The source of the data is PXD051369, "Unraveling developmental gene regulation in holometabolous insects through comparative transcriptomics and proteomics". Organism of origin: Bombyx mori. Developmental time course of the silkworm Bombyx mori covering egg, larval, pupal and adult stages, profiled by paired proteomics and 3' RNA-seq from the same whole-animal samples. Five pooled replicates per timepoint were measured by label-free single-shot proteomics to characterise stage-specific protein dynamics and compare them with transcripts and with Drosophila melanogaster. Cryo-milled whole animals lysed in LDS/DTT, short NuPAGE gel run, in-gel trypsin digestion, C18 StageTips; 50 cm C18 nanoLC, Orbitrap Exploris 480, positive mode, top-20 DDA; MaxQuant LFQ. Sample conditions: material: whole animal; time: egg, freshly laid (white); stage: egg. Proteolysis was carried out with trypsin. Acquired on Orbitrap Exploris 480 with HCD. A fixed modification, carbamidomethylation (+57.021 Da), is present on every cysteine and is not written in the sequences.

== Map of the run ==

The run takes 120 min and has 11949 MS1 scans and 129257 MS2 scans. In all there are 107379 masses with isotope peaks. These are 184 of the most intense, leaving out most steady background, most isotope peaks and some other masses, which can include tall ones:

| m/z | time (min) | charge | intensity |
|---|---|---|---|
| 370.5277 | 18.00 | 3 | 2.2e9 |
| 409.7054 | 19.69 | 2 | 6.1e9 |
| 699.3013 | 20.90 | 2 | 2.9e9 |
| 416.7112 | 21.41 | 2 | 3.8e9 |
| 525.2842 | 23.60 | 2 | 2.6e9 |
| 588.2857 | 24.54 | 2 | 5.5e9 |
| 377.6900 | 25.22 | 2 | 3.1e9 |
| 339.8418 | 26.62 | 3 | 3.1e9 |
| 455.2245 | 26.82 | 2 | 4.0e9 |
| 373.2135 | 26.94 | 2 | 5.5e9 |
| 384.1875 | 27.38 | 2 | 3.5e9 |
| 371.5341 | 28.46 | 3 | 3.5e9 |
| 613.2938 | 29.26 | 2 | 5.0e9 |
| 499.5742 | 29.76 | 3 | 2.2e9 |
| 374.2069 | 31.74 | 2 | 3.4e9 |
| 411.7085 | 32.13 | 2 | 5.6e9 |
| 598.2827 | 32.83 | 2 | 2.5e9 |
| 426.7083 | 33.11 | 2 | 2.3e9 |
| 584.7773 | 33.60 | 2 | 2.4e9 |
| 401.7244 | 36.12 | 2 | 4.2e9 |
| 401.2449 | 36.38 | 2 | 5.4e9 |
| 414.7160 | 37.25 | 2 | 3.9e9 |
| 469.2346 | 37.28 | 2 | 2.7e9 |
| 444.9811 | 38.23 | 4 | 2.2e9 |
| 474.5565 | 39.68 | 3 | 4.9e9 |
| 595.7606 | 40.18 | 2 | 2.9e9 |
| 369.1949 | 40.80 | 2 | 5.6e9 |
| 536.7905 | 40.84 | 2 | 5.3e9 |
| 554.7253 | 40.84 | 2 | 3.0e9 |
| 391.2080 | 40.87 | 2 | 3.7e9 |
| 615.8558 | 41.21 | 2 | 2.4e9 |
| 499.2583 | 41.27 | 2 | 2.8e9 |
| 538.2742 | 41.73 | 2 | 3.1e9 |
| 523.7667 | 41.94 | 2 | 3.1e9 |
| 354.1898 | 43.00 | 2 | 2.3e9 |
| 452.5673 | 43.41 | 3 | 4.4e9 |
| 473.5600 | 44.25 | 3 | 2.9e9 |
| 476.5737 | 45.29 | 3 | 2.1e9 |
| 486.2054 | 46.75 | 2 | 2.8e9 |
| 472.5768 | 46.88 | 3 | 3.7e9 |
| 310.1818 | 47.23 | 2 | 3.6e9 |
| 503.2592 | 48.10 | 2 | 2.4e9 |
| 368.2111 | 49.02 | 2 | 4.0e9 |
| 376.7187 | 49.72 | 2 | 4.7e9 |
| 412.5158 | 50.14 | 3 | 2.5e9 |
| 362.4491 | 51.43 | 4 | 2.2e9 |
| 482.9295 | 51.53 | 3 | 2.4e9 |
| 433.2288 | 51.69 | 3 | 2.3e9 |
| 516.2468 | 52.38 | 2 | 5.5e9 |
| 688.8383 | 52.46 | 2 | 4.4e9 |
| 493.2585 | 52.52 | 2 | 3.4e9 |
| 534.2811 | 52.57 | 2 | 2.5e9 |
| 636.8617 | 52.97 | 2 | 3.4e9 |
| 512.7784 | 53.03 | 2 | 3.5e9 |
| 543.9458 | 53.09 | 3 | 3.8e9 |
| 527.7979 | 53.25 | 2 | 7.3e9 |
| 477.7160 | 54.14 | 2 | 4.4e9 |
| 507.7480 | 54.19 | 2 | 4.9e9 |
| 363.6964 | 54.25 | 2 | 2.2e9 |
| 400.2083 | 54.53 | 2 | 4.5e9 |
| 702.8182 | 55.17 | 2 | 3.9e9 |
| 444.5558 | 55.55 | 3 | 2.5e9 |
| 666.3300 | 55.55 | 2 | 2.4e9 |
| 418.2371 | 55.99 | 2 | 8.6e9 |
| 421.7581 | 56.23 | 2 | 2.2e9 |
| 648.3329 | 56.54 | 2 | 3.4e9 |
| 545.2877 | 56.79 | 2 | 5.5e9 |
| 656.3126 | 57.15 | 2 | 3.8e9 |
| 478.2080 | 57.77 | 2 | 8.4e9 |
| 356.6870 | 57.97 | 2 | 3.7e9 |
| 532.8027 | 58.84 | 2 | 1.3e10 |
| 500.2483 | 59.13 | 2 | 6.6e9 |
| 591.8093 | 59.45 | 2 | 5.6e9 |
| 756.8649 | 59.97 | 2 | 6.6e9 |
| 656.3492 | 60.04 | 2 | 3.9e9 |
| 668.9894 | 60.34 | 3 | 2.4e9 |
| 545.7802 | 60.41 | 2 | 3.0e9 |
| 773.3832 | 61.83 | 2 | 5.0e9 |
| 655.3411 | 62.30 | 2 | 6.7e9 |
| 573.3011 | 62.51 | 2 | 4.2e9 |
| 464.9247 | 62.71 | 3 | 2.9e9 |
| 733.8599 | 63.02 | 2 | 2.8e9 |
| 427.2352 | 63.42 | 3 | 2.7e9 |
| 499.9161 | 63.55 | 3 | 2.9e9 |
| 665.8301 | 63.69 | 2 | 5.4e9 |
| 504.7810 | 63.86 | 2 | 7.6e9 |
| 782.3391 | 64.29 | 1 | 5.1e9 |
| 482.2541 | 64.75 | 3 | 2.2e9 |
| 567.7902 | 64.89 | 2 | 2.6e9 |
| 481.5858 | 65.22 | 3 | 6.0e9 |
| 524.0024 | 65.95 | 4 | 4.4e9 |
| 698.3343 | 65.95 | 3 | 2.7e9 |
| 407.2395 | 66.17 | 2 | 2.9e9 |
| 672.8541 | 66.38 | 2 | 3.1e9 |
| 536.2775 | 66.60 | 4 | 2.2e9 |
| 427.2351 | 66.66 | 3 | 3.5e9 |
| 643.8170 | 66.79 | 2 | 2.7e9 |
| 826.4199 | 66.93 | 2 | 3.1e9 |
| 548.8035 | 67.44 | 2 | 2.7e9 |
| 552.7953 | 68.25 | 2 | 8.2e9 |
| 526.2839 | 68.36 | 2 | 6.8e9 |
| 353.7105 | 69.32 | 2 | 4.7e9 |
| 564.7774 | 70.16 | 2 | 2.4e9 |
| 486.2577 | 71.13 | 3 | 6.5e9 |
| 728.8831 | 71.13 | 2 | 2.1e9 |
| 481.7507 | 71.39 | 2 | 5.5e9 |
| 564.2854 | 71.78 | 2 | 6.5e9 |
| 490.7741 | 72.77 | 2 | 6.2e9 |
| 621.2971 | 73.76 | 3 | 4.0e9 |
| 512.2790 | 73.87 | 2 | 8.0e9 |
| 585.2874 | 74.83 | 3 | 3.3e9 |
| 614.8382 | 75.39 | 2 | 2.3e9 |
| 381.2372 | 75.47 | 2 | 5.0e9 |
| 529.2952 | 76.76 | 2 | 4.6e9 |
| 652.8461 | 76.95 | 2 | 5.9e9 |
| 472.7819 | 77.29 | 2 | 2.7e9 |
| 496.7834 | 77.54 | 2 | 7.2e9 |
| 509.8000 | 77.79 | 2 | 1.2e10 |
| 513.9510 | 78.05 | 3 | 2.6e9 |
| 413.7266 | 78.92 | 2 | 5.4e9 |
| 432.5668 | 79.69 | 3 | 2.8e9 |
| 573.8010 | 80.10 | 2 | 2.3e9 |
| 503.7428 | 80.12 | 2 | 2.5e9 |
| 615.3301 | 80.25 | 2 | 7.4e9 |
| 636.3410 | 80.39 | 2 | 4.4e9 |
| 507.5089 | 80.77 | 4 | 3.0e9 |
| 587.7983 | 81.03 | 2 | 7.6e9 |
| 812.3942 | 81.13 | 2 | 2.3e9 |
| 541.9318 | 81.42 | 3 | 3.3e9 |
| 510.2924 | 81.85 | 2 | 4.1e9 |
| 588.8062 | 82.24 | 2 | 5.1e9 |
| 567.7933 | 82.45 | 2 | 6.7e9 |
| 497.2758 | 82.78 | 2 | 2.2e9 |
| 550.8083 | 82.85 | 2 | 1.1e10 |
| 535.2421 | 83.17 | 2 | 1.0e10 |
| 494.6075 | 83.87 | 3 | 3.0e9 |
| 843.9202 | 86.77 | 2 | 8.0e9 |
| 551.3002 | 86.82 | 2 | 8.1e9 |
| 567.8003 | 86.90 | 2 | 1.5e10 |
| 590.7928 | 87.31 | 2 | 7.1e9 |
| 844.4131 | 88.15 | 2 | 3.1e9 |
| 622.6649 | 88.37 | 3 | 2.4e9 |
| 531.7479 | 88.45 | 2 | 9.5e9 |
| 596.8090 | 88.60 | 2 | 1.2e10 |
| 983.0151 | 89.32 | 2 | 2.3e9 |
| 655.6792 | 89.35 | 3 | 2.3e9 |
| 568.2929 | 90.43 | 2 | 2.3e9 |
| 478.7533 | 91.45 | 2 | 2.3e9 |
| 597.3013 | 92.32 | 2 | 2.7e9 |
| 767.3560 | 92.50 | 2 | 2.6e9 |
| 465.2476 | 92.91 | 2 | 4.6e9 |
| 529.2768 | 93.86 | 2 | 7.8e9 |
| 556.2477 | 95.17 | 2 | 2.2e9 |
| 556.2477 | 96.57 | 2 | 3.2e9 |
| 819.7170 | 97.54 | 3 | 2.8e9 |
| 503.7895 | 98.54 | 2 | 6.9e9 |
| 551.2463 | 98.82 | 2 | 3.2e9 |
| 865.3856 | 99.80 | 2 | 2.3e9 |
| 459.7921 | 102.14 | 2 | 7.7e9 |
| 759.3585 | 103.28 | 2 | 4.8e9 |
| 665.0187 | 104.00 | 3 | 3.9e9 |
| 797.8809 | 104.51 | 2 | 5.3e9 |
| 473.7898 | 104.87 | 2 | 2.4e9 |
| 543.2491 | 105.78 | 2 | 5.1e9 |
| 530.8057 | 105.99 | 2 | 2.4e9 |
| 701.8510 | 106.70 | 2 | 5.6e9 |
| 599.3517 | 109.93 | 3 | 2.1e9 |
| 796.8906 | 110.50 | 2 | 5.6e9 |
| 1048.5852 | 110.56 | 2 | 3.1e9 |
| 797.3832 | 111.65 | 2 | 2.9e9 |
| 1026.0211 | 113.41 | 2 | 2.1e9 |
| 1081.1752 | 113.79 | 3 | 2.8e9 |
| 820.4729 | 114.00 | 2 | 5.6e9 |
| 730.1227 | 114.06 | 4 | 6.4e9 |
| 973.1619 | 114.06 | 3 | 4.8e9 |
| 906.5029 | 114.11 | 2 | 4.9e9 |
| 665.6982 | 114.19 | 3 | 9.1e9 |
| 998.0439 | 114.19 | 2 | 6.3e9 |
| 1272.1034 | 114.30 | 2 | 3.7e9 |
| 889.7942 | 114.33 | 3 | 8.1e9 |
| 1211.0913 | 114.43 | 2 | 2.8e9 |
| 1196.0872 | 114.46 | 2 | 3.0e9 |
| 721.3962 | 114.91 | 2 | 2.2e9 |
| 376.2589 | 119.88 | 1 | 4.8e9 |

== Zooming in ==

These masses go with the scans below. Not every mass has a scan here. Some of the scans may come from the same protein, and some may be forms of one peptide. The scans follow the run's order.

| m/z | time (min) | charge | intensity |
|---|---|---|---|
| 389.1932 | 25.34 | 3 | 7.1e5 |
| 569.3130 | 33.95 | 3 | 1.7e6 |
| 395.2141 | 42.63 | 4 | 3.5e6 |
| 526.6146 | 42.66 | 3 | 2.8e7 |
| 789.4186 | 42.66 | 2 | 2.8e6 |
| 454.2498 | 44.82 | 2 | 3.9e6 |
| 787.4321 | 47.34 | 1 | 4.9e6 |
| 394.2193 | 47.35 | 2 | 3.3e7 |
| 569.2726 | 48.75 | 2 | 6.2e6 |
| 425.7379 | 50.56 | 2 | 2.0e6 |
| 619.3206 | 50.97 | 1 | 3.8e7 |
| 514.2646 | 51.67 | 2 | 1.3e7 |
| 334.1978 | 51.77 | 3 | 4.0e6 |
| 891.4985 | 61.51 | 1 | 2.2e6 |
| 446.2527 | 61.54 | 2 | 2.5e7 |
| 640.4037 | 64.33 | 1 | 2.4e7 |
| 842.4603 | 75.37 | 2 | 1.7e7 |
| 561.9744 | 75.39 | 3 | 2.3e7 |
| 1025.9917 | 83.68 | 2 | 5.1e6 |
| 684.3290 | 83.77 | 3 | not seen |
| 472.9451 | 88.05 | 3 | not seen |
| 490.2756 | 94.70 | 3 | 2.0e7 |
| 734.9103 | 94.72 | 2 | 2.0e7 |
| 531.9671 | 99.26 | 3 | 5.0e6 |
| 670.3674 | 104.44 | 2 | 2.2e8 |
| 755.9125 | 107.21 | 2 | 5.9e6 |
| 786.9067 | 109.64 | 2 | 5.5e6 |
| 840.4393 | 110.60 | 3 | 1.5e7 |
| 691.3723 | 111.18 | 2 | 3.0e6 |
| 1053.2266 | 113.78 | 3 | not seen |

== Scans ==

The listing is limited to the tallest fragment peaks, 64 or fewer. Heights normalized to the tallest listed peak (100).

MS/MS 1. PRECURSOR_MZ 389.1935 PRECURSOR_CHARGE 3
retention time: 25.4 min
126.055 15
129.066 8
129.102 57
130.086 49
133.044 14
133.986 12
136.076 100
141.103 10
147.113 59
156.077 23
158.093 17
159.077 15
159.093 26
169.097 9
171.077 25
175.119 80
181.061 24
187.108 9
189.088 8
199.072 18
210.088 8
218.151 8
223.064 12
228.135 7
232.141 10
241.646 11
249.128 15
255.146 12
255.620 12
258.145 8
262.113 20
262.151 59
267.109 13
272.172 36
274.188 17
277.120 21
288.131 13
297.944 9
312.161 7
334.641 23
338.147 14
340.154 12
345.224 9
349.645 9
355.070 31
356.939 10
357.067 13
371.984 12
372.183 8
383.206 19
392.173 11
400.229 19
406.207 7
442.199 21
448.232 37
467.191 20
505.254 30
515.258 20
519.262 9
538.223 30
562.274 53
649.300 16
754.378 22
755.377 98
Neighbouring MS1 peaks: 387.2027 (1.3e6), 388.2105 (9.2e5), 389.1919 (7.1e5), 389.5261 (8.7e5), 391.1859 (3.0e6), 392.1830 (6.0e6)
Peak assignments: 175.119 [y1], 272.172 [y2], 400.229 [y3], 515.258 [y4], 338.147 [b3], 467.191 [b4], 538.223 [b5], 158.093 [y1-NH3], 255.146 [y2-NH3], 383.206 [y3-NH3], 249.128 [y4-H2O++], 406.207 [y7-NH3++]
Candidate sequences:
1) AEHEALDQPR [0.99]
Protein: Fasciclin-3 (A0A8R2R7V3)

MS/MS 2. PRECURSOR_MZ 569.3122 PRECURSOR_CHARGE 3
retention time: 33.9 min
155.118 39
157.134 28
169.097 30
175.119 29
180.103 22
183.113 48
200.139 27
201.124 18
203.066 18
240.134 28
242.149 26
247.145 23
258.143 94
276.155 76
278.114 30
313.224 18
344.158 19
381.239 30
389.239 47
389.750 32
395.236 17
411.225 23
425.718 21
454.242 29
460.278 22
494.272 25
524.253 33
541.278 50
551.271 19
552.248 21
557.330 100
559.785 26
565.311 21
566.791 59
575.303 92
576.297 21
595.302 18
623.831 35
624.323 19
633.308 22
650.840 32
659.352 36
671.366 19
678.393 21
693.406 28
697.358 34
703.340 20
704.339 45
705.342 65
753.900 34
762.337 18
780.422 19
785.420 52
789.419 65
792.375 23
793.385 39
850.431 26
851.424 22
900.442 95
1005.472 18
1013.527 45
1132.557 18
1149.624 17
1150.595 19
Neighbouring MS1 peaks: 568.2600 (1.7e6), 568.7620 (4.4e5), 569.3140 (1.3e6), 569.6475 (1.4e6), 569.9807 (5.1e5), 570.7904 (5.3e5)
Peak assignments: 276.155 [y2], 389.239 [y3], 460.278 [y4], 557.330 [y5], 671.366 [y6], 785.420 [y7], 900.442 [y8], 1013.527 [y9], 1150.595 [y10], 633.308 [y11++], 697.358 [y12++], 753.900 [y13++], 789.419 [y14++], 200.139 [b2], 313.224 [b3], 693.406 [b6], 575.303 [b10++], 623.831 [b11++], 659.352 [b12++], 780.422 [b14++], 258.143 [y2-H2O], 183.113 [b2-NH3], 395.236 [b7-NH3++], 566.791 [b10-NH3++], 650.840 [b12-NH3++], 169.097 [int. PA], 411.225 [int. PALE], 494.272 [int. IKDH]
Candidate sequences:
1) KAIKDHLDNNPALEK [0.99]
Protein: 60S acidic ribosomal protein P0 (RpP0, Q5UAU1)

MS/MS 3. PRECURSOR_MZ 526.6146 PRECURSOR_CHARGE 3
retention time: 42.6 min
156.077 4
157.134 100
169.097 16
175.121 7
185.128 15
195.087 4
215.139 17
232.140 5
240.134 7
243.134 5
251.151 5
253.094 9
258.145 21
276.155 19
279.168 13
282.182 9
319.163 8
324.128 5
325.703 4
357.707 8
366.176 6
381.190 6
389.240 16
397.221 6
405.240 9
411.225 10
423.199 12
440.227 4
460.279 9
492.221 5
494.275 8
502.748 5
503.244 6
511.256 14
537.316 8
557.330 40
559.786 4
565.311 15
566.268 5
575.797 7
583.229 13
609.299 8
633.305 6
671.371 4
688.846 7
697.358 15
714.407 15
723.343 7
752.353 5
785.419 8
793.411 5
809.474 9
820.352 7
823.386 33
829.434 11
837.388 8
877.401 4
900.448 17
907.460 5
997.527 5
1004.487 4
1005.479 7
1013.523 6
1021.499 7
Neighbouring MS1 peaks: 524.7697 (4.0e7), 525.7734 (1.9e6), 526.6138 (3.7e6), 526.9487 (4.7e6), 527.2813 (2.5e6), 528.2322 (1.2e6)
Relative to scan 2, the neutral mass is about 128.09 Da lighter. Recurring here: that scan's y4, y5, y6, y7, y8, y9, y11++ and y12++. Moved by the same mass, divided by the ion's charge: that scan's b3 to 185.128 (b2 here), b6 to 565.311 (b5 here), b10++ to 511.256 (b9++ here), b11++ to 559.786 (b10++ here).
Peak assignments: 276.155 [y2], 389.240 [y3], 460.279 [y4], 557.330 [y5], 279.168 [y5++], 671.371 [y6], 785.419 [y7], 900.448 [y8], 1013.523 [y9], 575.797 [y10++], 633.305 [y11++], 697.358 [y12++], 185.128 [b2], 565.311 [b5], 793.411 [b7], 397.221 [b7++], 907.460 [b8], 1021.499 [b9], 511.256 [b9++], 559.786 [b10++], 258.145 [y2-H2O], 688.846 [y12-NH3++], 411.225 [b4-NH3], 1004.487 [b9-NH3], 502.748 [b9-NH3++], 157.134 [a2], 537.316 [a5], 169.097 [int. PA], 215.139 [int. LE-CO], 243.134 [int. LE], 251.151 [int. HL], 253.094 [int. DH], 282.182 [int. PAL], 366.176 [int. DHL], 381.190 [int. KDH], 494.275 [int. IKDH]
Candidate sequences:
1) AIKDHLDNNPALEK [0.99]
Protein: 60S acidic ribosomal protein P0 (RpP0, Q5UAU1)

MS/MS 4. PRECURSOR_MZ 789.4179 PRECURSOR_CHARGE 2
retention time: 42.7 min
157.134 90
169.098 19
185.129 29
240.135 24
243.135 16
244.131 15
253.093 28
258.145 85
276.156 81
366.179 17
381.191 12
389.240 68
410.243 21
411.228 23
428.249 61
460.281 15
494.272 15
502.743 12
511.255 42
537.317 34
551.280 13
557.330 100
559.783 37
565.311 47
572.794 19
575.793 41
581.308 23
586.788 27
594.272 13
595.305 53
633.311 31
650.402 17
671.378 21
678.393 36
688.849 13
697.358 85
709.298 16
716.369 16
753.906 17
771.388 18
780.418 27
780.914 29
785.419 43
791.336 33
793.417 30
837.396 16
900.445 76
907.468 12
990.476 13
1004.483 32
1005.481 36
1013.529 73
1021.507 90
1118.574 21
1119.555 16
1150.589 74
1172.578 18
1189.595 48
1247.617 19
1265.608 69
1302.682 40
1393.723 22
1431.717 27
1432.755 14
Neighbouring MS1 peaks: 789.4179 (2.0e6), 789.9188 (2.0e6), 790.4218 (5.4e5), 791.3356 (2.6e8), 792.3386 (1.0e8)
The same neutral mass as scan 3, in a different charge state and at about the same time. Recurring here: that scan's y5, y6, y7, y8, y9, y10++, y11++ and y12++.
Peak assignments: 276.156 [y2], 389.240 [y3], 460.281 [y4], 557.330 [y5], 671.378 [y6], 785.419 [y7], 900.445 [y8], 1013.529 [y9], 1150.589 [y10], 575.793 [y10++], 1265.608 [y11], 633.311 [y11++], 1393.723 [y12], 697.358 [y12++], 753.906 [y13++], 185.129 [b2], 428.249 [b4], 565.311 [b5], 678.393 [b6], 793.417 [b7], 907.468 [b8], 1021.507 [b9], 511.255 [b9++], 1118.574 [b10], 559.783 [b10++], 1189.595 [b11], 595.305 [b11++], 1302.682 [b12], 1431.717 [b13], 716.369 [b13++], 258.145 [y2-H2O], 1247.617 [y11-H2O], 688.849 [y12-NH3++], 410.243 [b4-H2O], 411.228 [b4-NH3], 1004.483 [b9-NH3], 502.743 [b9-NH3++], 551.280 [b10-NH3++], 1172.578 [b11-NH3], 586.788 [b11-NH3++], 157.134 [a2], 537.317 [a5], 650.402 [a6], 780.418 [p-H2O++], 780.914 [p-NH3++], 169.098 [int. PA], 243.135 [int. LE], 244.131 [int. KD], 253.093 [int. DH], 366.179 [int. DHL], 381.191 [int. KDH], 494.272 [int. IKDH], 1005.481 [b9-NH3 iso1]
Candidate sequences:
1) AIKDHLDNNPALEK [0.99]
Protein: 60S acidic ribosomal protein P0 (RpP0, Q5UAU1)

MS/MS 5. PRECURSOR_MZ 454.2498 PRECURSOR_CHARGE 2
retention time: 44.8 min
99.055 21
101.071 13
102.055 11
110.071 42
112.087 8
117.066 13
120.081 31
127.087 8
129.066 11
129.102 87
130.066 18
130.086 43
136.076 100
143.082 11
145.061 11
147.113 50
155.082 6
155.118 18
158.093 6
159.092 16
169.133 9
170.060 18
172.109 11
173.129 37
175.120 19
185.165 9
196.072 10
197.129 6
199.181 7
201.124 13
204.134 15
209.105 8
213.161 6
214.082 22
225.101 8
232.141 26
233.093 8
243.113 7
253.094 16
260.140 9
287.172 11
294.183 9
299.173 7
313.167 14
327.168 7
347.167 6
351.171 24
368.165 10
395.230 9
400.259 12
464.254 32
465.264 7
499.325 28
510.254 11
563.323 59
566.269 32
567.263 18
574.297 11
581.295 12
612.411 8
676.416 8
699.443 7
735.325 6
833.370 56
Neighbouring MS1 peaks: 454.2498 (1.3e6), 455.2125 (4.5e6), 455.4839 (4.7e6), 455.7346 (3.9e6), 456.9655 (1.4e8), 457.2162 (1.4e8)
Peak assignments: 147.113 [y1], 204.134 [y2], 351.171 [y3], 464.254 [y4], 563.323 [y5], 145.061 [b2], 129.102 [y1-H2O], 130.086 [y1-NH3], 287.172 [y3-CH4SO], 400.259 [y4-CH4SO], 499.325 [y5-CH4SO], 612.411 [y6-CH4SO], 699.443 [y7-CH4SO], 214.082 [b3-H2O], 327.168 [b4-H2O], 117.066 [a2]
Candidate sequences:
1) GSSIVLM[Oxidation]GK [0.99]
Protein: 60S acidic ribosomal protein P0 (RpP0, Q5UAU1)

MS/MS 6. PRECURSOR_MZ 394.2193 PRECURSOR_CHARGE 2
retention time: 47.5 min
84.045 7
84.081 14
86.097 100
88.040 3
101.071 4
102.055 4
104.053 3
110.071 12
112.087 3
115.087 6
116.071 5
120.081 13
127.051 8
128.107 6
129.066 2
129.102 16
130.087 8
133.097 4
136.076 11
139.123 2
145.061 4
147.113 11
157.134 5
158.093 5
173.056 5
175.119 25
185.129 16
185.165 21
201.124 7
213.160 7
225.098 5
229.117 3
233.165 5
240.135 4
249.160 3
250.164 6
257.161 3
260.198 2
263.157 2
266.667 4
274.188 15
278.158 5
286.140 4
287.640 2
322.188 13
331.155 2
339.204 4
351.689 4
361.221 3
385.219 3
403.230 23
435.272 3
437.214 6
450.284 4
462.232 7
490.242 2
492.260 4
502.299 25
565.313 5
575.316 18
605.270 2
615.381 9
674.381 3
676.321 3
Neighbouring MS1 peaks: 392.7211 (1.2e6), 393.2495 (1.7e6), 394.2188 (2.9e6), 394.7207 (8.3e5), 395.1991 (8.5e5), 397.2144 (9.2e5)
Peak assignments: 175.119 [y1], 274.188 [y2], 403.230 [y3], 502.299 [y4], 615.381 [y5], 173.056 [b2], 286.140 [b3], 158.093 [y1-NH3], 257.161 [y2-NH3], 145.061 [a2], 385.219 [p-H2O++], 185.165 [int. LV-CO], 201.124 [int. DL-CO], 213.160 [int. LV], 229.117 [int. DL], 84.045 [imm(E-H2O)], 86.097 [imm(L/I)], 88.040 [imm(D)], 102.055 [imm(E)], 112.087 [imm(R-NH3)]
Candidate sequences:
1) GDLVEVR [0.95]
Protein: 60S acidic ribosomal protein P0 (RpP0, Q5UAU1)

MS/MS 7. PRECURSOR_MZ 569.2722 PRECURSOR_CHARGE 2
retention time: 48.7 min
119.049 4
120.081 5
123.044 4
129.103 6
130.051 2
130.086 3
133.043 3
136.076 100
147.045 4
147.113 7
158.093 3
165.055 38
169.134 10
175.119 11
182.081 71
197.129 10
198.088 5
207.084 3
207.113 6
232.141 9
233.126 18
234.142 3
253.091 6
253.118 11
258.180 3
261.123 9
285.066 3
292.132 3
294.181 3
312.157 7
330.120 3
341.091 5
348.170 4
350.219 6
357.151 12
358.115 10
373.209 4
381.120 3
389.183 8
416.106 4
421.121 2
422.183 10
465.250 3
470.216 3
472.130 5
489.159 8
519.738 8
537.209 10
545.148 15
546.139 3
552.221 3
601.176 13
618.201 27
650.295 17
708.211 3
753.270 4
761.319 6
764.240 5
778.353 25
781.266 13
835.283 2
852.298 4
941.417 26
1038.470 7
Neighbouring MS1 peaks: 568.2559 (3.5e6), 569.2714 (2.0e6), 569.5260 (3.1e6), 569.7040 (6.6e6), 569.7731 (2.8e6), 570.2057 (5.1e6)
Peak assignments: 175.119 [y1], 422.183 [y3], 537.209 [y4], 650.295 [y5], 778.353 [y6], 941.417 [y7], 1038.470 [y8], 519.738 [y8++], 197.129 [b2], 158.093 [y1-NH3], 761.319 [y6-NH3], 169.134 [a2], 389.183 [int. PYQ], 133.043 [imm(C(cam))], 136.076 [imm(Y)]
Candidate sequences:
1) VPYQIDSCR [0.99]
Protein: Fasciclin-3 (A0A8R2R7V3)

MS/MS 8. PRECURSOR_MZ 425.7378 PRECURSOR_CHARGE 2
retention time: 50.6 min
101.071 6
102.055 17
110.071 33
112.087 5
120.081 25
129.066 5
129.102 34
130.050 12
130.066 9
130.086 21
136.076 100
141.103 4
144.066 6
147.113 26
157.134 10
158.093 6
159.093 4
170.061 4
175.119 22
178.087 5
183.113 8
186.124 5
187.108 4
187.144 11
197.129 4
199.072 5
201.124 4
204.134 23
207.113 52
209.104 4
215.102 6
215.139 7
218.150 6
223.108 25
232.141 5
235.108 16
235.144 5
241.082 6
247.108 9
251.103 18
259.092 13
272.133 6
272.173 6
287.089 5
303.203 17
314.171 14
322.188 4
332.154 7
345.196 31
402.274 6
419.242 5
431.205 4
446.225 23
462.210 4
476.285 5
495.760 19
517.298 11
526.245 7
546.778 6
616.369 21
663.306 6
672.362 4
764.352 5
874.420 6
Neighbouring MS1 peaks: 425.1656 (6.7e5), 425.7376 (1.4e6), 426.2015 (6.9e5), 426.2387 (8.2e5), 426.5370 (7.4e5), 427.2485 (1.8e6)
Peak assignments: 147.113 [y1], 204.134 [y2], 303.203 [y3], 402.274 [y4], 517.298 [y5], 616.369 [y6], 235.108 [b2], 129.102 [y1-H2O], 130.086 [y1-NH3], 186.124 [y2-H2O], 187.108 [y2-NH3], 207.113 [a2], 314.171 [int. VDV], 136.076 [imm(Y)]
Candidate sequences:
1) AYVDVVGK [0.99]
Protein: inositol-polyphosphate 5-phosphatase (A0A8R2G825)

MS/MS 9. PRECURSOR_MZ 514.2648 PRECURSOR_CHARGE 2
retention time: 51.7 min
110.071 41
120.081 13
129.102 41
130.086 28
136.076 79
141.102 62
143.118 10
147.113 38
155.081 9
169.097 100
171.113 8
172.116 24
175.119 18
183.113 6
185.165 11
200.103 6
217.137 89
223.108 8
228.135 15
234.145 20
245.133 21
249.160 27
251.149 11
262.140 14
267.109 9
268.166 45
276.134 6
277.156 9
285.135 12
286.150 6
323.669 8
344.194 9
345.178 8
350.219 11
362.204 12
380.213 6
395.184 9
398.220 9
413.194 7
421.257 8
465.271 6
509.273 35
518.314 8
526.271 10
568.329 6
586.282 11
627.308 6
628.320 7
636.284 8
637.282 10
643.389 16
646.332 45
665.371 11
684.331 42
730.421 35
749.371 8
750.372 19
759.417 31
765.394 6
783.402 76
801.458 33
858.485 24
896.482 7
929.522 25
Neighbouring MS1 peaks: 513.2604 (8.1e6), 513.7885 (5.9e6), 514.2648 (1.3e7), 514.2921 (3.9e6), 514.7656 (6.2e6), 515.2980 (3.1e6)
Peak assignments: 175.119 [y1], 526.271 [y4], 627.308 [y5], 684.331 [y6], 783.402 [y7], 896.482 [y8], 245.133 [b2], 765.394 [y7-H2O], 217.137 [a2], 136.076 [imm(Y)]
Candidate sequences:
1) MIVGTTSYR [0.99]
Protein: Fasciclin-3 (A0A8R2R7V3)

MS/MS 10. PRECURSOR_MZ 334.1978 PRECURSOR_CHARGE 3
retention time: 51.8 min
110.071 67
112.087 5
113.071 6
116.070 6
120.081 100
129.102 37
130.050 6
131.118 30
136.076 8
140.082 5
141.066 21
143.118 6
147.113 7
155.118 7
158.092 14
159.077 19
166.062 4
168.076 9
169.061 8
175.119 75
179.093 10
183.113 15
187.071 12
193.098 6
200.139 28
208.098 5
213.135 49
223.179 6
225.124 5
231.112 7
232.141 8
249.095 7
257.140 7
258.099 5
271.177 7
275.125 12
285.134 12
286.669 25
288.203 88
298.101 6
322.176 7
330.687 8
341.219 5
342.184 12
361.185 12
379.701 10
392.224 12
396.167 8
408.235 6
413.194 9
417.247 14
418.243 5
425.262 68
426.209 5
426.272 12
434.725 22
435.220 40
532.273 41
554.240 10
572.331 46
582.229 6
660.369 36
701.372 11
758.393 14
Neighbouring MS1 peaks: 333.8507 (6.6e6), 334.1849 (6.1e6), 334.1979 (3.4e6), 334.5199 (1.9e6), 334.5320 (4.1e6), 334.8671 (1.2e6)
Peak assignments: 175.119 [y1], 288.203 [y2], 417.247 [y3], 532.273 [y4], 660.369 [y5], 330.687 [y5++], 341.219 [b3], 158.092 [y1-NH3], 271.177 [y2-NH3], 322.176 [y5-NH3++], 200.139 [a2], 112.087 [imm(R-NH3)]
Candidate sequences:
1) LNLKDEIR [0.95]
Protein: Uncharacterized protein (A0A8R2M2D5)

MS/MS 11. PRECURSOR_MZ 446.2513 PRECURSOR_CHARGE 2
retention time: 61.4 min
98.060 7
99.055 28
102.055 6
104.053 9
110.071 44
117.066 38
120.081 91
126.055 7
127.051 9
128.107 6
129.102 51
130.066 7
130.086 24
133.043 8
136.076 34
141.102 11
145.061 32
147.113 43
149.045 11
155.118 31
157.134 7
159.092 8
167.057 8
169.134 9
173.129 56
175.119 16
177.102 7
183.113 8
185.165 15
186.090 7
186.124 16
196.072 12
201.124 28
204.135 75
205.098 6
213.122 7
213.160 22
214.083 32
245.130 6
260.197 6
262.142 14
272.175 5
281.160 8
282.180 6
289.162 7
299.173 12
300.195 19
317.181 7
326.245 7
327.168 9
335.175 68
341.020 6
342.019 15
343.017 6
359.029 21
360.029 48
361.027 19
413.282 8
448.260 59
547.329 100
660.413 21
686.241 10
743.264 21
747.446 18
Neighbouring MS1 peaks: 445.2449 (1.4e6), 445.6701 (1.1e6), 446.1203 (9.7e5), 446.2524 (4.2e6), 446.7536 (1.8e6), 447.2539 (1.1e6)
Relative to scan 5, the neutral mass is about 16.00 Da lighter. Shared peaks include that scan's b2, y1 and y2. Moved by the same mass: scan 5's y3 to 335.175, y4 to 448.260, y5 to 547.329.
Peak assignments: 147.113 [y1], 204.135 [y2], 335.175 [y3], 448.260 [y4], 547.329 [y5], 660.413 [y6], 747.446 [y7], 145.061 [b2], 129.102 [y1-H2O], 130.086 [y1-NH3], 186.124 [y2-H2O], 127.051 [b2-H2O], 214.083 [b3-H2O], 327.168 [b4-H2O], 117.066 [a2], 282.180 [int. SIV-H2O], 300.195 [int. SIV], 326.245 [int. IVL], 104.053 [imm(M)]
Candidate sequences:
1) GSSIVLMGK [0.99]
Protein: 60S acidic ribosomal protein P0 (RpP0, Q5UAU1)

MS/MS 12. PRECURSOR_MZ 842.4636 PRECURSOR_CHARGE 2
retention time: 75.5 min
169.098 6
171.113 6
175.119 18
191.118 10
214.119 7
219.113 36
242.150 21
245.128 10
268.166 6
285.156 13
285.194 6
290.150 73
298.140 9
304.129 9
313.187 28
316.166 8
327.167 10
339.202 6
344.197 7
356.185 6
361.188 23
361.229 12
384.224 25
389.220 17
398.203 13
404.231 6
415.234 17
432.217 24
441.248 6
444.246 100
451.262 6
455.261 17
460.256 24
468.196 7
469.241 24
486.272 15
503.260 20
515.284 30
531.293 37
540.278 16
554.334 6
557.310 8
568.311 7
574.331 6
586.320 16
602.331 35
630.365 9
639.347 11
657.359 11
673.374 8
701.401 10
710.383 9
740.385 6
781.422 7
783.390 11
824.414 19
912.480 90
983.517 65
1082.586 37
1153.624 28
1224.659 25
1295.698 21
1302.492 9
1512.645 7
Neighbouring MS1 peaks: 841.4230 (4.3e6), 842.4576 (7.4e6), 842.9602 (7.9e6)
Peak assignments: 444.246 [y4], 515.284 [y5], 586.320 [y6], 657.359 [y7], 912.480 [y10], 983.517 [y11], 1082.586 [y12], 1153.624 [y13], 1224.659 [y14], 1295.698 [y15], 219.113 [b2], 290.150 [b3], 389.220 [b4], 460.256 [b5], 531.293 [b6], 602.331 [b7], 701.401 [b8], 568.311 [y6-H2O], 639.347 [y7-H2O], 710.383 [y8-H2O], 191.118 [a2], 574.331 [a7], 169.098 [int. AP], 171.113 [int. AV], 214.119 [int. AAA], 242.150 [int. AAV], 268.166 [int. VAP], 285.156 [int. AAAA], 298.140 [int. PAE], 313.187 [int. AAVA], 327.167 [int. APSA], 339.202 [int. AVAP], 398.203 [int. PSAAA], 469.241 [int. PSAAAA]
Candidate sequences:
1) FAAVAAAVAPSAAAAPAEK [0.90]
Protein: 60S acidic ribosomal protein P0 (RpP0, Q5UAU1)

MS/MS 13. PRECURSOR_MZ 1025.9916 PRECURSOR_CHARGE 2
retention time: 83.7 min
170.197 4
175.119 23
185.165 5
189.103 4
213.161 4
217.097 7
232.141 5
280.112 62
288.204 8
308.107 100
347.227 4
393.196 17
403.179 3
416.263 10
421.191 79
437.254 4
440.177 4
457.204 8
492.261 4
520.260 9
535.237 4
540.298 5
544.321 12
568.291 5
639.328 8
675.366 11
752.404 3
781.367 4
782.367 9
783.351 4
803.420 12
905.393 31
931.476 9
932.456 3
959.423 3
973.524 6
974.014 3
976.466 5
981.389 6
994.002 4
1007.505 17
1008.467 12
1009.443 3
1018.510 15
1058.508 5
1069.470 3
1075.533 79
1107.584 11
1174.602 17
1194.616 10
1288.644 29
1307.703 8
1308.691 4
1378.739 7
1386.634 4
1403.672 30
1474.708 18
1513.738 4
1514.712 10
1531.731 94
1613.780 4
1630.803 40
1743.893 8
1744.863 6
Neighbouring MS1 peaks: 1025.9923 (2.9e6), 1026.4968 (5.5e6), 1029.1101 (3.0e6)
Peak assignments: 175.119 [y1], 288.204 [y2], 416.263 [y3], 544.321 [y4], 675.366 [y5], 803.420 [y6], 931.476 [y7], 1018.510 [y8], 1075.533 [y9], 1174.602 [y10], 1288.644 [y11], 1403.672 [y12], 1474.708 [y13], 1531.731 [y14], 1630.803 [y15], 1743.893 [y16], 308.107 [b2], 421.191 [b3], 520.260 [b4], 976.466 [b9], 1058.508 [y9-NH3], 1386.634 [y12-NH3], 1514.712 [y14-NH3], 1613.780 [y15-NH3], 403.179 [b3-H2O], 959.423 [b9-NH3], 280.112 [a2], 393.196 [a3], 492.261 [a4], 185.165 [int. IV-CO], 213.161 [int. IV]
Candidate sequences:
1) CFIVGADNVGSQQMQQIR [0.99]
Protein: 60S acidic ribosomal protein P0 (RpP0, Q5UAU1)

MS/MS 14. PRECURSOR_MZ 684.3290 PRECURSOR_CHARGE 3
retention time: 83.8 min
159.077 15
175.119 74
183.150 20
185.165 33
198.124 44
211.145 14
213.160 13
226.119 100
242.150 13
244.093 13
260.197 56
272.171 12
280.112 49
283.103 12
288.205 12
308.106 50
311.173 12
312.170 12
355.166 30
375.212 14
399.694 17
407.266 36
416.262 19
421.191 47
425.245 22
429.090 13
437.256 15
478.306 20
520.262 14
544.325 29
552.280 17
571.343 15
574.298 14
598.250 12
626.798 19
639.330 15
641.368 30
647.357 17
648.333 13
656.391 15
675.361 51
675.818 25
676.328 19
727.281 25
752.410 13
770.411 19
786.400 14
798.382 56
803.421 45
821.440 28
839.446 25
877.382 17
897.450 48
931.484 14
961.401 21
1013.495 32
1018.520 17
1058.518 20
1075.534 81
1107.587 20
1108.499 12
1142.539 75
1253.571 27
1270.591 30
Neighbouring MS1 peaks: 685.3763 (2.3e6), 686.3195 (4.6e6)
The same neutral mass as scan 13, at another charge and at about the same time. The peaks in common include that scan's y2, y3, y4, y5, y6, y7, y8 and y9.
Peak assignments: 175.119 [y1], 288.205 [y2], 416.262 [y3], 544.325 [y4], 675.361 [y5], 803.421 [y6], 931.484 [y7], 1018.520 [y8], 1075.534 [y9], 308.106 [b2], 421.191 [b3], 520.262 [b4], 877.382 [b8], 786.400 [y6-NH3], 1058.518 [y9-NH3], 280.112 [a2], 244.093 [int. GAD]
Candidate sequences:
1) CFIVGADNVGSQQMQQIR [0.99]
Protein: 60S acidic ribosomal protein P0 (RpP0, Q5UAU1)

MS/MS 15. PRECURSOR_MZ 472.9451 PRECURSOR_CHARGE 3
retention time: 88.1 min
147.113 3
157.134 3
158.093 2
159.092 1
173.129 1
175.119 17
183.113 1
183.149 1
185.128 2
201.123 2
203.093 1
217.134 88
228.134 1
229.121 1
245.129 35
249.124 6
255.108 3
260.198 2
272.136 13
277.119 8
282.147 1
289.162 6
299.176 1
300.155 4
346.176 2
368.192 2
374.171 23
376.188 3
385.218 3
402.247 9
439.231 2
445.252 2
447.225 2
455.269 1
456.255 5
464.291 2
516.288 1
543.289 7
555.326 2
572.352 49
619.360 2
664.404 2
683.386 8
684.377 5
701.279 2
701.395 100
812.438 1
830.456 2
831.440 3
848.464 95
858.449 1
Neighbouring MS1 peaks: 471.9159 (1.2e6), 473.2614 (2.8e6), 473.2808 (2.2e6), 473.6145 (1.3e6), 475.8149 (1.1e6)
Peak assignments: 147.113 [y1], 260.198 [y2], 464.291 [y4], 664.404 [y6], 543.289 [b5]
Candidate sequences:
1) RLESGPITVFGLK [0.90]
Protein: Fasciclin-3 (A0A8R2R7V3)

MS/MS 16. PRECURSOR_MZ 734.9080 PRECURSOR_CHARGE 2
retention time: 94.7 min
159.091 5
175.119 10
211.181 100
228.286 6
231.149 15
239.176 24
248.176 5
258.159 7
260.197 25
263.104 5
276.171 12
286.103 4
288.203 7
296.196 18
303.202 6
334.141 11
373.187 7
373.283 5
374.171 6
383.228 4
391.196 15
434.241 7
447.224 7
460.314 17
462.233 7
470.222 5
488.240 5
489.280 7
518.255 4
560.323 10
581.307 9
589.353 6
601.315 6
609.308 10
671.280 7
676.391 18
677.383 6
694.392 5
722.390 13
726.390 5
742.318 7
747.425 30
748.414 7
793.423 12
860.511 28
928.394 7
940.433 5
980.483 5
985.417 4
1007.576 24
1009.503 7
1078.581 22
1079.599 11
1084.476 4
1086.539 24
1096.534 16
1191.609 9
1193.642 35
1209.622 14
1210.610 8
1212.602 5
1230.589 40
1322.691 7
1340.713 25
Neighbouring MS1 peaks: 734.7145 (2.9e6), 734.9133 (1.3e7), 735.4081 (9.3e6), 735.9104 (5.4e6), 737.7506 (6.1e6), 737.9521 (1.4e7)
Peak assignments: 260.197 [y2], 373.283 [y3], 460.314 [y4], 589.353 [y5], 676.391 [y6], 747.425 [y7], 860.511 [y8], 1007.576 [y9], 1193.642 [y11], 1340.713 [y12], 276.171 [b2], 391.196 [b3], 462.233 [b4], 609.308 [b5], 722.390 [b6], 793.423 [b7], 1009.503 [b9], 1096.534 [b10], 1209.622 [b11], 1322.691 [b12], 258.159 [b2-H2O], 373.187 [b3-H2O], 374.171 [b3-NH3], 1191.609 [b11-H2O], 248.176 [a2], 434.241 [a4], 581.307 [a5], 694.392 [a6], 726.390 [p-NH3++], 263.104 [int. FD], 334.141 [int. FDA], 447.224 [int. DAFL]
Candidate sequences:
1) KFDAFLASESLIK [0.99]
Protein: Large ribosomal subunit protein uL1 (RpL10A, Q5UAS9)

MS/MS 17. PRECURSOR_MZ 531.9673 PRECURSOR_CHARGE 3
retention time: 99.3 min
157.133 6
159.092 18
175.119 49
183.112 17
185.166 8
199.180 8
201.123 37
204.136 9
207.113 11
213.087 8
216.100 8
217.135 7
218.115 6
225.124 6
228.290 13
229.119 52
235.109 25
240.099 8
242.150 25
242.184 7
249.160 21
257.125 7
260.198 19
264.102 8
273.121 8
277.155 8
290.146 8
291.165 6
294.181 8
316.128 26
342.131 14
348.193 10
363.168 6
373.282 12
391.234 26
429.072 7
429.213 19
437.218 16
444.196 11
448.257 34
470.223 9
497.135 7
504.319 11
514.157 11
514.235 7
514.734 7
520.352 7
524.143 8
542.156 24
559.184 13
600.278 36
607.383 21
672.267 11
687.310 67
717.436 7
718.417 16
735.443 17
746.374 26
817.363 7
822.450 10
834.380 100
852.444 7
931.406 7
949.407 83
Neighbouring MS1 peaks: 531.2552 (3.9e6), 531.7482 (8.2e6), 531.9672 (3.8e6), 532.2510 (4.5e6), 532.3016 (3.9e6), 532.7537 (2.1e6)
Peak assignments: 260.198 [y2], 373.282 [y3], 520.352 [y4], 607.383 [y5], 735.443 [y6], 277.155 [b2], 746.374 [b6], 717.436 [y6-H2O], 718.417 [y6-NH3], 249.160 [a2]
Candidate sequences:
1) YLKPDEIQSFLLK [0.90]
Protein: Uncharacterized protein (A0A8R2M2D5)
Likely interfering peptide: IDFSYFDR, charge 2, m/z 531.75; its peaks: 175.119 [y1], 229.119 [b2], 290.146 [y2], 437.218 [y3], 600.278 [y4], 687.310 [y5], 834.380 [y6], 949.407 [y7]

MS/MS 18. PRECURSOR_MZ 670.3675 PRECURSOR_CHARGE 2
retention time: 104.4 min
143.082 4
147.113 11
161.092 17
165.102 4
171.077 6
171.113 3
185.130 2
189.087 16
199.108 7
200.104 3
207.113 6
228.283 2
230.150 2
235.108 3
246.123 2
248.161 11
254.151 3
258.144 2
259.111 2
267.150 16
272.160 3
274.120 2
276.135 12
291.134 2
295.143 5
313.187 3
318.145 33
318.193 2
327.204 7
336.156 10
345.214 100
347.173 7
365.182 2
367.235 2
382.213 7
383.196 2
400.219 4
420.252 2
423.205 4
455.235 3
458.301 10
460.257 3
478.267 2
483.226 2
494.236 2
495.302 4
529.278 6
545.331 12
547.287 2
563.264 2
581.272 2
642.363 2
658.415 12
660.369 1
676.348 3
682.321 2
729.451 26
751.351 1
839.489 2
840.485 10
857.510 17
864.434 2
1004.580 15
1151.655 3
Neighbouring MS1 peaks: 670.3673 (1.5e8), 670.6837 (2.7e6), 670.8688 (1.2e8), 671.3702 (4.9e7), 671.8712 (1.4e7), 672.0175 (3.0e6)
Peak assignments: 147.113 [y1], 248.161 [y2], 345.214 [y3], 458.301 [y4], 545.331 [y5], 658.415 [y6], 729.451 [y7], 857.510 [y8], 1004.580 [y9], 1151.655 [y10], 189.087 [b2], 336.156 [b3], 483.226 [b4], 682.321 [b6], 230.150 [y2-H2O], 327.204 [y3-H2O], 840.485 [y8-NH3], 420.252 [y8-H2O++], 171.077 [b2-H2O], 318.145 [b3-H2O], 864.434 [b8-H2O], 161.092 [a2], 171.113 [int. PT-CO], 185.130 [int. AL], 199.108 [int. PT], 200.104 [int. QA], 207.113 [int. SF-CO], 235.108 [int. SF], 254.151 [int. ALS-H2O], 267.150 [int. FF-CO], 272.160 [int. ALS], 276.135 [int. FQ], 295.143 [int. FF], 313.187 [int. QAL], 347.173 [int. FQA], 400.219 [int. QALS], 423.205 [int. FFQ], 460.257 [int. FQAL]
Candidate sequences:
1) TSFFQALSIPTK [0.99]
Protein: 60S acidic ribosomal protein P0 (RpP0, Q5UAU1)

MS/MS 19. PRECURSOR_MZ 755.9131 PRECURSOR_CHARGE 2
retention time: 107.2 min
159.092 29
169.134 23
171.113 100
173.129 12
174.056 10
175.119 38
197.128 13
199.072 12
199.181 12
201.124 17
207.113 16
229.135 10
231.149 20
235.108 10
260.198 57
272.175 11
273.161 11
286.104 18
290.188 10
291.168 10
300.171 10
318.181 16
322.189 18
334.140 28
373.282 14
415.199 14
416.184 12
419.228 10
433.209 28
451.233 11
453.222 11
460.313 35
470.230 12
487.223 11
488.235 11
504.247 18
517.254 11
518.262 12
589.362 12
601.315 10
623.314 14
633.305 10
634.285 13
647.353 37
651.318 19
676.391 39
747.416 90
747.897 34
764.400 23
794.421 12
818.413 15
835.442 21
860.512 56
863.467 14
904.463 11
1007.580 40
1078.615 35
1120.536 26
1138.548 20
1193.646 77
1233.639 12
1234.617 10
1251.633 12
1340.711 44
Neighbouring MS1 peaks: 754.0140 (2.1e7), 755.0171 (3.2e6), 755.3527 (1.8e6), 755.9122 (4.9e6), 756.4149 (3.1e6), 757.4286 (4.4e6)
Compared with scan 16, this peptide measures about 42.01 Da heavier. The peaks in common include that scan's y3, y4, y5, y6, y8, y9, y11 and y12. Moved by the same mass: that scan's b2 to 318.181, b3 to 433.209, b4 to 504.247, b5 to 651.318, b6 to 764.400.
Peak assignments: 260.198 [y2], 373.282 [y3], 460.313 [y4], 589.362 [y5], 676.391 [y6], 860.512 [y8], 1007.580 [y9], 1078.615 [y10], 1193.646 [y11], 1340.711 [y12], 171.113 [b1], 318.181 [b2], 433.209 [b3], 504.247 [b4], 651.318 [b5], 764.400 [b6], 835.442 [b7], 1138.548 [b10], 1251.633 [b11], 300.171 [b2-H2O], 415.199 [b3-H2O], 416.184 [b3-NH3], 487.223 [b4-NH3], 633.305 [b5-H2O], 634.285 [b5-NH3], 818.413 [b7-NH3], 904.463 [b8-H2O], 453.222 [b8-NH3++], 517.254 [b9-H2O++], 1120.536 [b10-H2O], 1234.617 [b11-NH3], 290.188 [a2], 173.129 [int. SL-CO], 201.124 [int. SL], 334.140 [int. FDA], 419.228 [int. FLAS]
Candidate sequences:
1) [Acetyl]-KFDAFLASESLIK [0.90]
Protein: Large ribosomal subunit protein uL1 (RpL10A, Q5UAS9)

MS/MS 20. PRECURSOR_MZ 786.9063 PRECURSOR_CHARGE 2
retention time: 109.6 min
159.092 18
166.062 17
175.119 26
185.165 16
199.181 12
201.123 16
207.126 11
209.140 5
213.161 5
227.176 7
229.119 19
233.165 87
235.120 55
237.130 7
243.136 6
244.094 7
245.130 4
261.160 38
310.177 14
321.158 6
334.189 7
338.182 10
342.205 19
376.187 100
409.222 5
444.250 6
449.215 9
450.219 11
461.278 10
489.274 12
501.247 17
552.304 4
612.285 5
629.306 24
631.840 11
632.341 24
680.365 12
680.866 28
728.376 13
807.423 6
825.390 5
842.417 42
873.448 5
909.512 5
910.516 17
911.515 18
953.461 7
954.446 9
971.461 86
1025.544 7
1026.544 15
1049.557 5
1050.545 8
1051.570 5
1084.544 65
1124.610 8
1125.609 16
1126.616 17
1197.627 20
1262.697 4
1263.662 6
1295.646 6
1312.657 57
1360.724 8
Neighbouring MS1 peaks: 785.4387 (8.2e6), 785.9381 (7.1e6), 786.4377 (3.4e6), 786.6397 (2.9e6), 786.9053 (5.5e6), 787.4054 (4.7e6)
Peak assignments: 175.119 [y1], 338.182 [y2], 501.247 [y3], 629.306 [y4], 728.376 [y5], 842.417 [y6], 971.461 [y7], 1084.544 [y8], 1197.627 [y9], 1312.657 [y10], 261.160 [b2], 376.187 [b3], 489.274 [b4], 321.158 [y2-NH3], 825.390 [y6-NH3], 233.165 [a2], 461.278 [a4], 199.181 [int. LL-CO], 201.123 [int. LD-CO], 227.176 [int. LL], 229.119 [int. LD], 243.136 [int. LE], 244.094 [int. EN], 342.205 [int. LDL]
Candidate sequences:
1) FLDLLENVQYYR [0.99]
Protein: Uncharacterized protein (A0A8R2M2D5)

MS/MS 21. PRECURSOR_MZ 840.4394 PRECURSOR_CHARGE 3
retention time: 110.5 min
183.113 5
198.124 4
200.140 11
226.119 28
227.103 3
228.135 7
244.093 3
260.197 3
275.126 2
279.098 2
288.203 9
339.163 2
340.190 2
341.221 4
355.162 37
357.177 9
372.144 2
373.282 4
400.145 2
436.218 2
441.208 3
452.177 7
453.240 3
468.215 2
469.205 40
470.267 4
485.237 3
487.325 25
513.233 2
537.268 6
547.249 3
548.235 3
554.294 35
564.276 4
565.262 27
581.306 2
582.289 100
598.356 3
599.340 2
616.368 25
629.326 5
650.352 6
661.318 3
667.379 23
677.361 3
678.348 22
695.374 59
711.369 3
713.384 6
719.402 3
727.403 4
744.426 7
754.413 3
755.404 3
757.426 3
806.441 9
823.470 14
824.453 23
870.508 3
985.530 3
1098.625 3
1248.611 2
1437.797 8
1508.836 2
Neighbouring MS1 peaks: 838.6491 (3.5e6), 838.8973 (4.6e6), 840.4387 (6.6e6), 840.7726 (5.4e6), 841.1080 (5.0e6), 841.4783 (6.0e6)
Peak assignments: 288.203 [y2], 629.326 [y5], 757.426 [y6], 870.508 [y7], 985.530 [y8], 1098.625 [y9], 1437.797 [y12], 719.402 [y12++], 1508.836 [y13], 228.135 [b2], 200.140 [a2]
Candidate sequences:
1) QVYDSGTIFAPEILDIKPEDLR [0.90]
Protein: 60S acidic ribosomal protein P0 (RpP0, Q5UAU1)

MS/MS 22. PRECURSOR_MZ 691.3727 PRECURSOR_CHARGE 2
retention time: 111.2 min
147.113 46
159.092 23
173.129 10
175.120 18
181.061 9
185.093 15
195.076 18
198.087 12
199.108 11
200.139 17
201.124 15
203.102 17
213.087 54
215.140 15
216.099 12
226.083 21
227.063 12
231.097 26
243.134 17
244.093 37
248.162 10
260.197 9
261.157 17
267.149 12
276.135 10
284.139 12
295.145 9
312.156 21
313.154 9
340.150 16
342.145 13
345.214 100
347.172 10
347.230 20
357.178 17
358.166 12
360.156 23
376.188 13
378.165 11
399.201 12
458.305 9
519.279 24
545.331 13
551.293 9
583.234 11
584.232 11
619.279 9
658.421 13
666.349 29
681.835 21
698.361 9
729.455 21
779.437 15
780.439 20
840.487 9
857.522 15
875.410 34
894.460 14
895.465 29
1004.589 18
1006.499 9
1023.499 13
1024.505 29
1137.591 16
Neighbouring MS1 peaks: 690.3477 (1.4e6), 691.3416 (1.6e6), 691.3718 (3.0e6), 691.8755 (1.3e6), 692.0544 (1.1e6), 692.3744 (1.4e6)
Against scan 18, the neutral mass is about 42.01 Da heavier. The peaks in common include scan 18's y2, y3, y4, y5, y6, y7, y8 and y9. Shifted by that mass: that scan's b2 to 231.097, b3 to 378.165.
Peak assignments: 147.113 [y1], 248.162 [y2], 345.214 [y3], 458.305 [y4], 545.331 [y5], 658.421 [y6], 729.455 [y7], 857.522 [y8], 1004.589 [y9], 231.097 [b2], 378.165 [b3], 840.487 [y8-NH3], 213.087 [b2-H2O], 360.156 [b3-H2O], 203.102 [a2], 347.172 [int. FQA]
Candidate sequences:
1) [Acetyl]-TSFFQALSIPTK [0.85]
Protein: 60S acidic ribosomal protein P0 (RpP0, Q5UAU1)

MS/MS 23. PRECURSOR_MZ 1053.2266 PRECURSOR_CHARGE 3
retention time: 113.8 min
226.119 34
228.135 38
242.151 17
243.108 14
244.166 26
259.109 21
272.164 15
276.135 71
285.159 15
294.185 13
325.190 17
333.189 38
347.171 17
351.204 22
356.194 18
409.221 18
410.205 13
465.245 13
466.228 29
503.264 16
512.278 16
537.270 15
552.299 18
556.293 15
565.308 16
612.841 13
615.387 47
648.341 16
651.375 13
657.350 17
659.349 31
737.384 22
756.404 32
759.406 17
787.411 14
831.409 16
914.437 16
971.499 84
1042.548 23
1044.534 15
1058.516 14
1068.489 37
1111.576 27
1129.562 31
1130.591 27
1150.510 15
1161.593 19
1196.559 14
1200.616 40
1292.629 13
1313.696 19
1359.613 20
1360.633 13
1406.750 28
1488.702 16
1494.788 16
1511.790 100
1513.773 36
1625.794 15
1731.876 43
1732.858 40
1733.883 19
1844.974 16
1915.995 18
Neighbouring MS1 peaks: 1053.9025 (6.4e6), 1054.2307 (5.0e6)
Peak assignments: 294.185 [y2], 351.204 [y3], 466.228 [y4], 537.270 [y5], 737.384 [y7], 971.499 [y9], 1129.562 [y11], 1200.616 [y12], 657.350 [y13++], 1511.790 [y15], 756.404 [y15++], 1731.876 [y17], 1915.995 [y19], 276.135 [b2], 347.171 [b3], 503.264 [b5], 787.411 [b8], 1042.548 [b11], 1844.974 [b19], 648.341 [y13-H2O++], 1494.788 [y15-NH3], 259.109 [b2-NH3], 556.293 [b6-H2O], 1111.576 [b12-H2O], 228.135 [int. AGV], 242.151 [int. VAA], 272.164 [int. ALS], 285.159 [int. VAN], 356.194 [int. QAGV], 409.221 [int. HSIA]
Candidate sequences:
1) FQAGVANVAALSLAIGYPTIASAPHSIAN[Deamidated]GFK [0.98]
Protein: 60S acidic ribosomal protein P0 (RpP0, Q5UAU1)

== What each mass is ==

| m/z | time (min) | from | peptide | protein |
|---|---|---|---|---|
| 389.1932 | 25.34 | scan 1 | AEHEALDQPR | Fasciclin-3 (A0A8R2R7V3) |
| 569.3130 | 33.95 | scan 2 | KAIKDHLDNNPALEK | RpP0 |
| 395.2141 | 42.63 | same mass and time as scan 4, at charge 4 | AIKDHLDNNPALEK | RpP0 |
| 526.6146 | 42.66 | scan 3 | AIKDHLDNNPALEK | RpP0 |
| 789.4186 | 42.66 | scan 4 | AIKDHLDNNPALEK | RpP0 |
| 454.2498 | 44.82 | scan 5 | GSSIVLM[Oxidation]GK | RpP0 |
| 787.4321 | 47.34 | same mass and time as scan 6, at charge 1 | GDLVEVR | RpP0 |
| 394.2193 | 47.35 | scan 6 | GDLVEVR | RpP0 |
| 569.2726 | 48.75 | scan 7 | VPYQIDSCR | Fasciclin-3 (A0A8R2R7V3) |
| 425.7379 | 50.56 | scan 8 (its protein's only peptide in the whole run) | AYVDVVGK | inositol-polyphosphate 5-phosphatase (A0A8R2G825) (rests on one peptide) |
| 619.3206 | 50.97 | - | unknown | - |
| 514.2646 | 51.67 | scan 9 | MIVGTTSYR | Fasciclin-3 (A0A8R2R7V3) |
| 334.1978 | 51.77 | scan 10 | LNLKDEIR | Uncharacterized protein (A0A8R2M2D5) |
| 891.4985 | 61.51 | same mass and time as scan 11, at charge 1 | GSSIVLMGK | RpP0 |
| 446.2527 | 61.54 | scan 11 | GSSIVLMGK | RpP0 |
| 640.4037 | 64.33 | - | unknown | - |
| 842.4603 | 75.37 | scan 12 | FAAVAAAVAPSAAAAPAEK | RpP0 |
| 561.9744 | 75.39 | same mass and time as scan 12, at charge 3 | FAAVAAAVAPSAAAAPAEK | RpP0 |
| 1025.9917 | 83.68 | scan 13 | CFIVGADNVGSQQMQQIR | RpP0 |
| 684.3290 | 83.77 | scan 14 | CFIVGADNVGSQQMQQIR | RpP0 |
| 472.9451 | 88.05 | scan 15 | RLESGPITVFGLK | Fasciclin-3 (A0A8R2R7V3) |
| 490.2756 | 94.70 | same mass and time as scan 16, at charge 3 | KFDAFLASESLIK | RpL10A |
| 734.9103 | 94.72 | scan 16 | KFDAFLASESLIK | RpL10A |
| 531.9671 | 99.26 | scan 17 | YLKPDEIQSFLLK | Uncharacterized protein (A0A8R2M2D5) |
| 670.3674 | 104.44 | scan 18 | TSFFQALSIPTK | RpP0 |
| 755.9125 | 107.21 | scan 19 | [Acetyl]-KFDAFLASESLIK | RpL10A |
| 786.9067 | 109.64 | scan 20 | FLDLLENVQYYR | Uncharacterized protein (A0A8R2M2D5) |
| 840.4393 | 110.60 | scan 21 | QVYDSGTIFAPEILDIKPEDLR | RpP0 |
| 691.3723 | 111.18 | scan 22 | [Acetyl]-TSFFQALSIPTK | RpP0 |
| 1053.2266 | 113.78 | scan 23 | FQAGVANVAALSLAIGYPTIASAPHSIAN[Deamidated]GFK | RpP0 |

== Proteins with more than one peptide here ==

- Scans 1, 7, 9 and 15: 4 peptides of Fasciclin-3 (A0A8R2R7V3). These scans cover residues 71-88, 234-243 and 257-269 of its 534 residues.
- Scans 2, 3, 4, 5, 6, 11, 12, 13, 14, 18, 21, 22 and 23: 9 peptides of 60S acidic ribosomal protein P0 (RpP0, Q5UAU1). These scans cover residues 27-44, 49-57, 63-77, 93-99, 135-146, 191-212, 215-246 and 275-293 of its 316 residues.
- Scans 10, 17 and 20: 3 peptides of Uncharacterized protein (A0A8R2M2D5). These scans cover residues 117-124, 208-219 and 258-270 of its 1157 residues.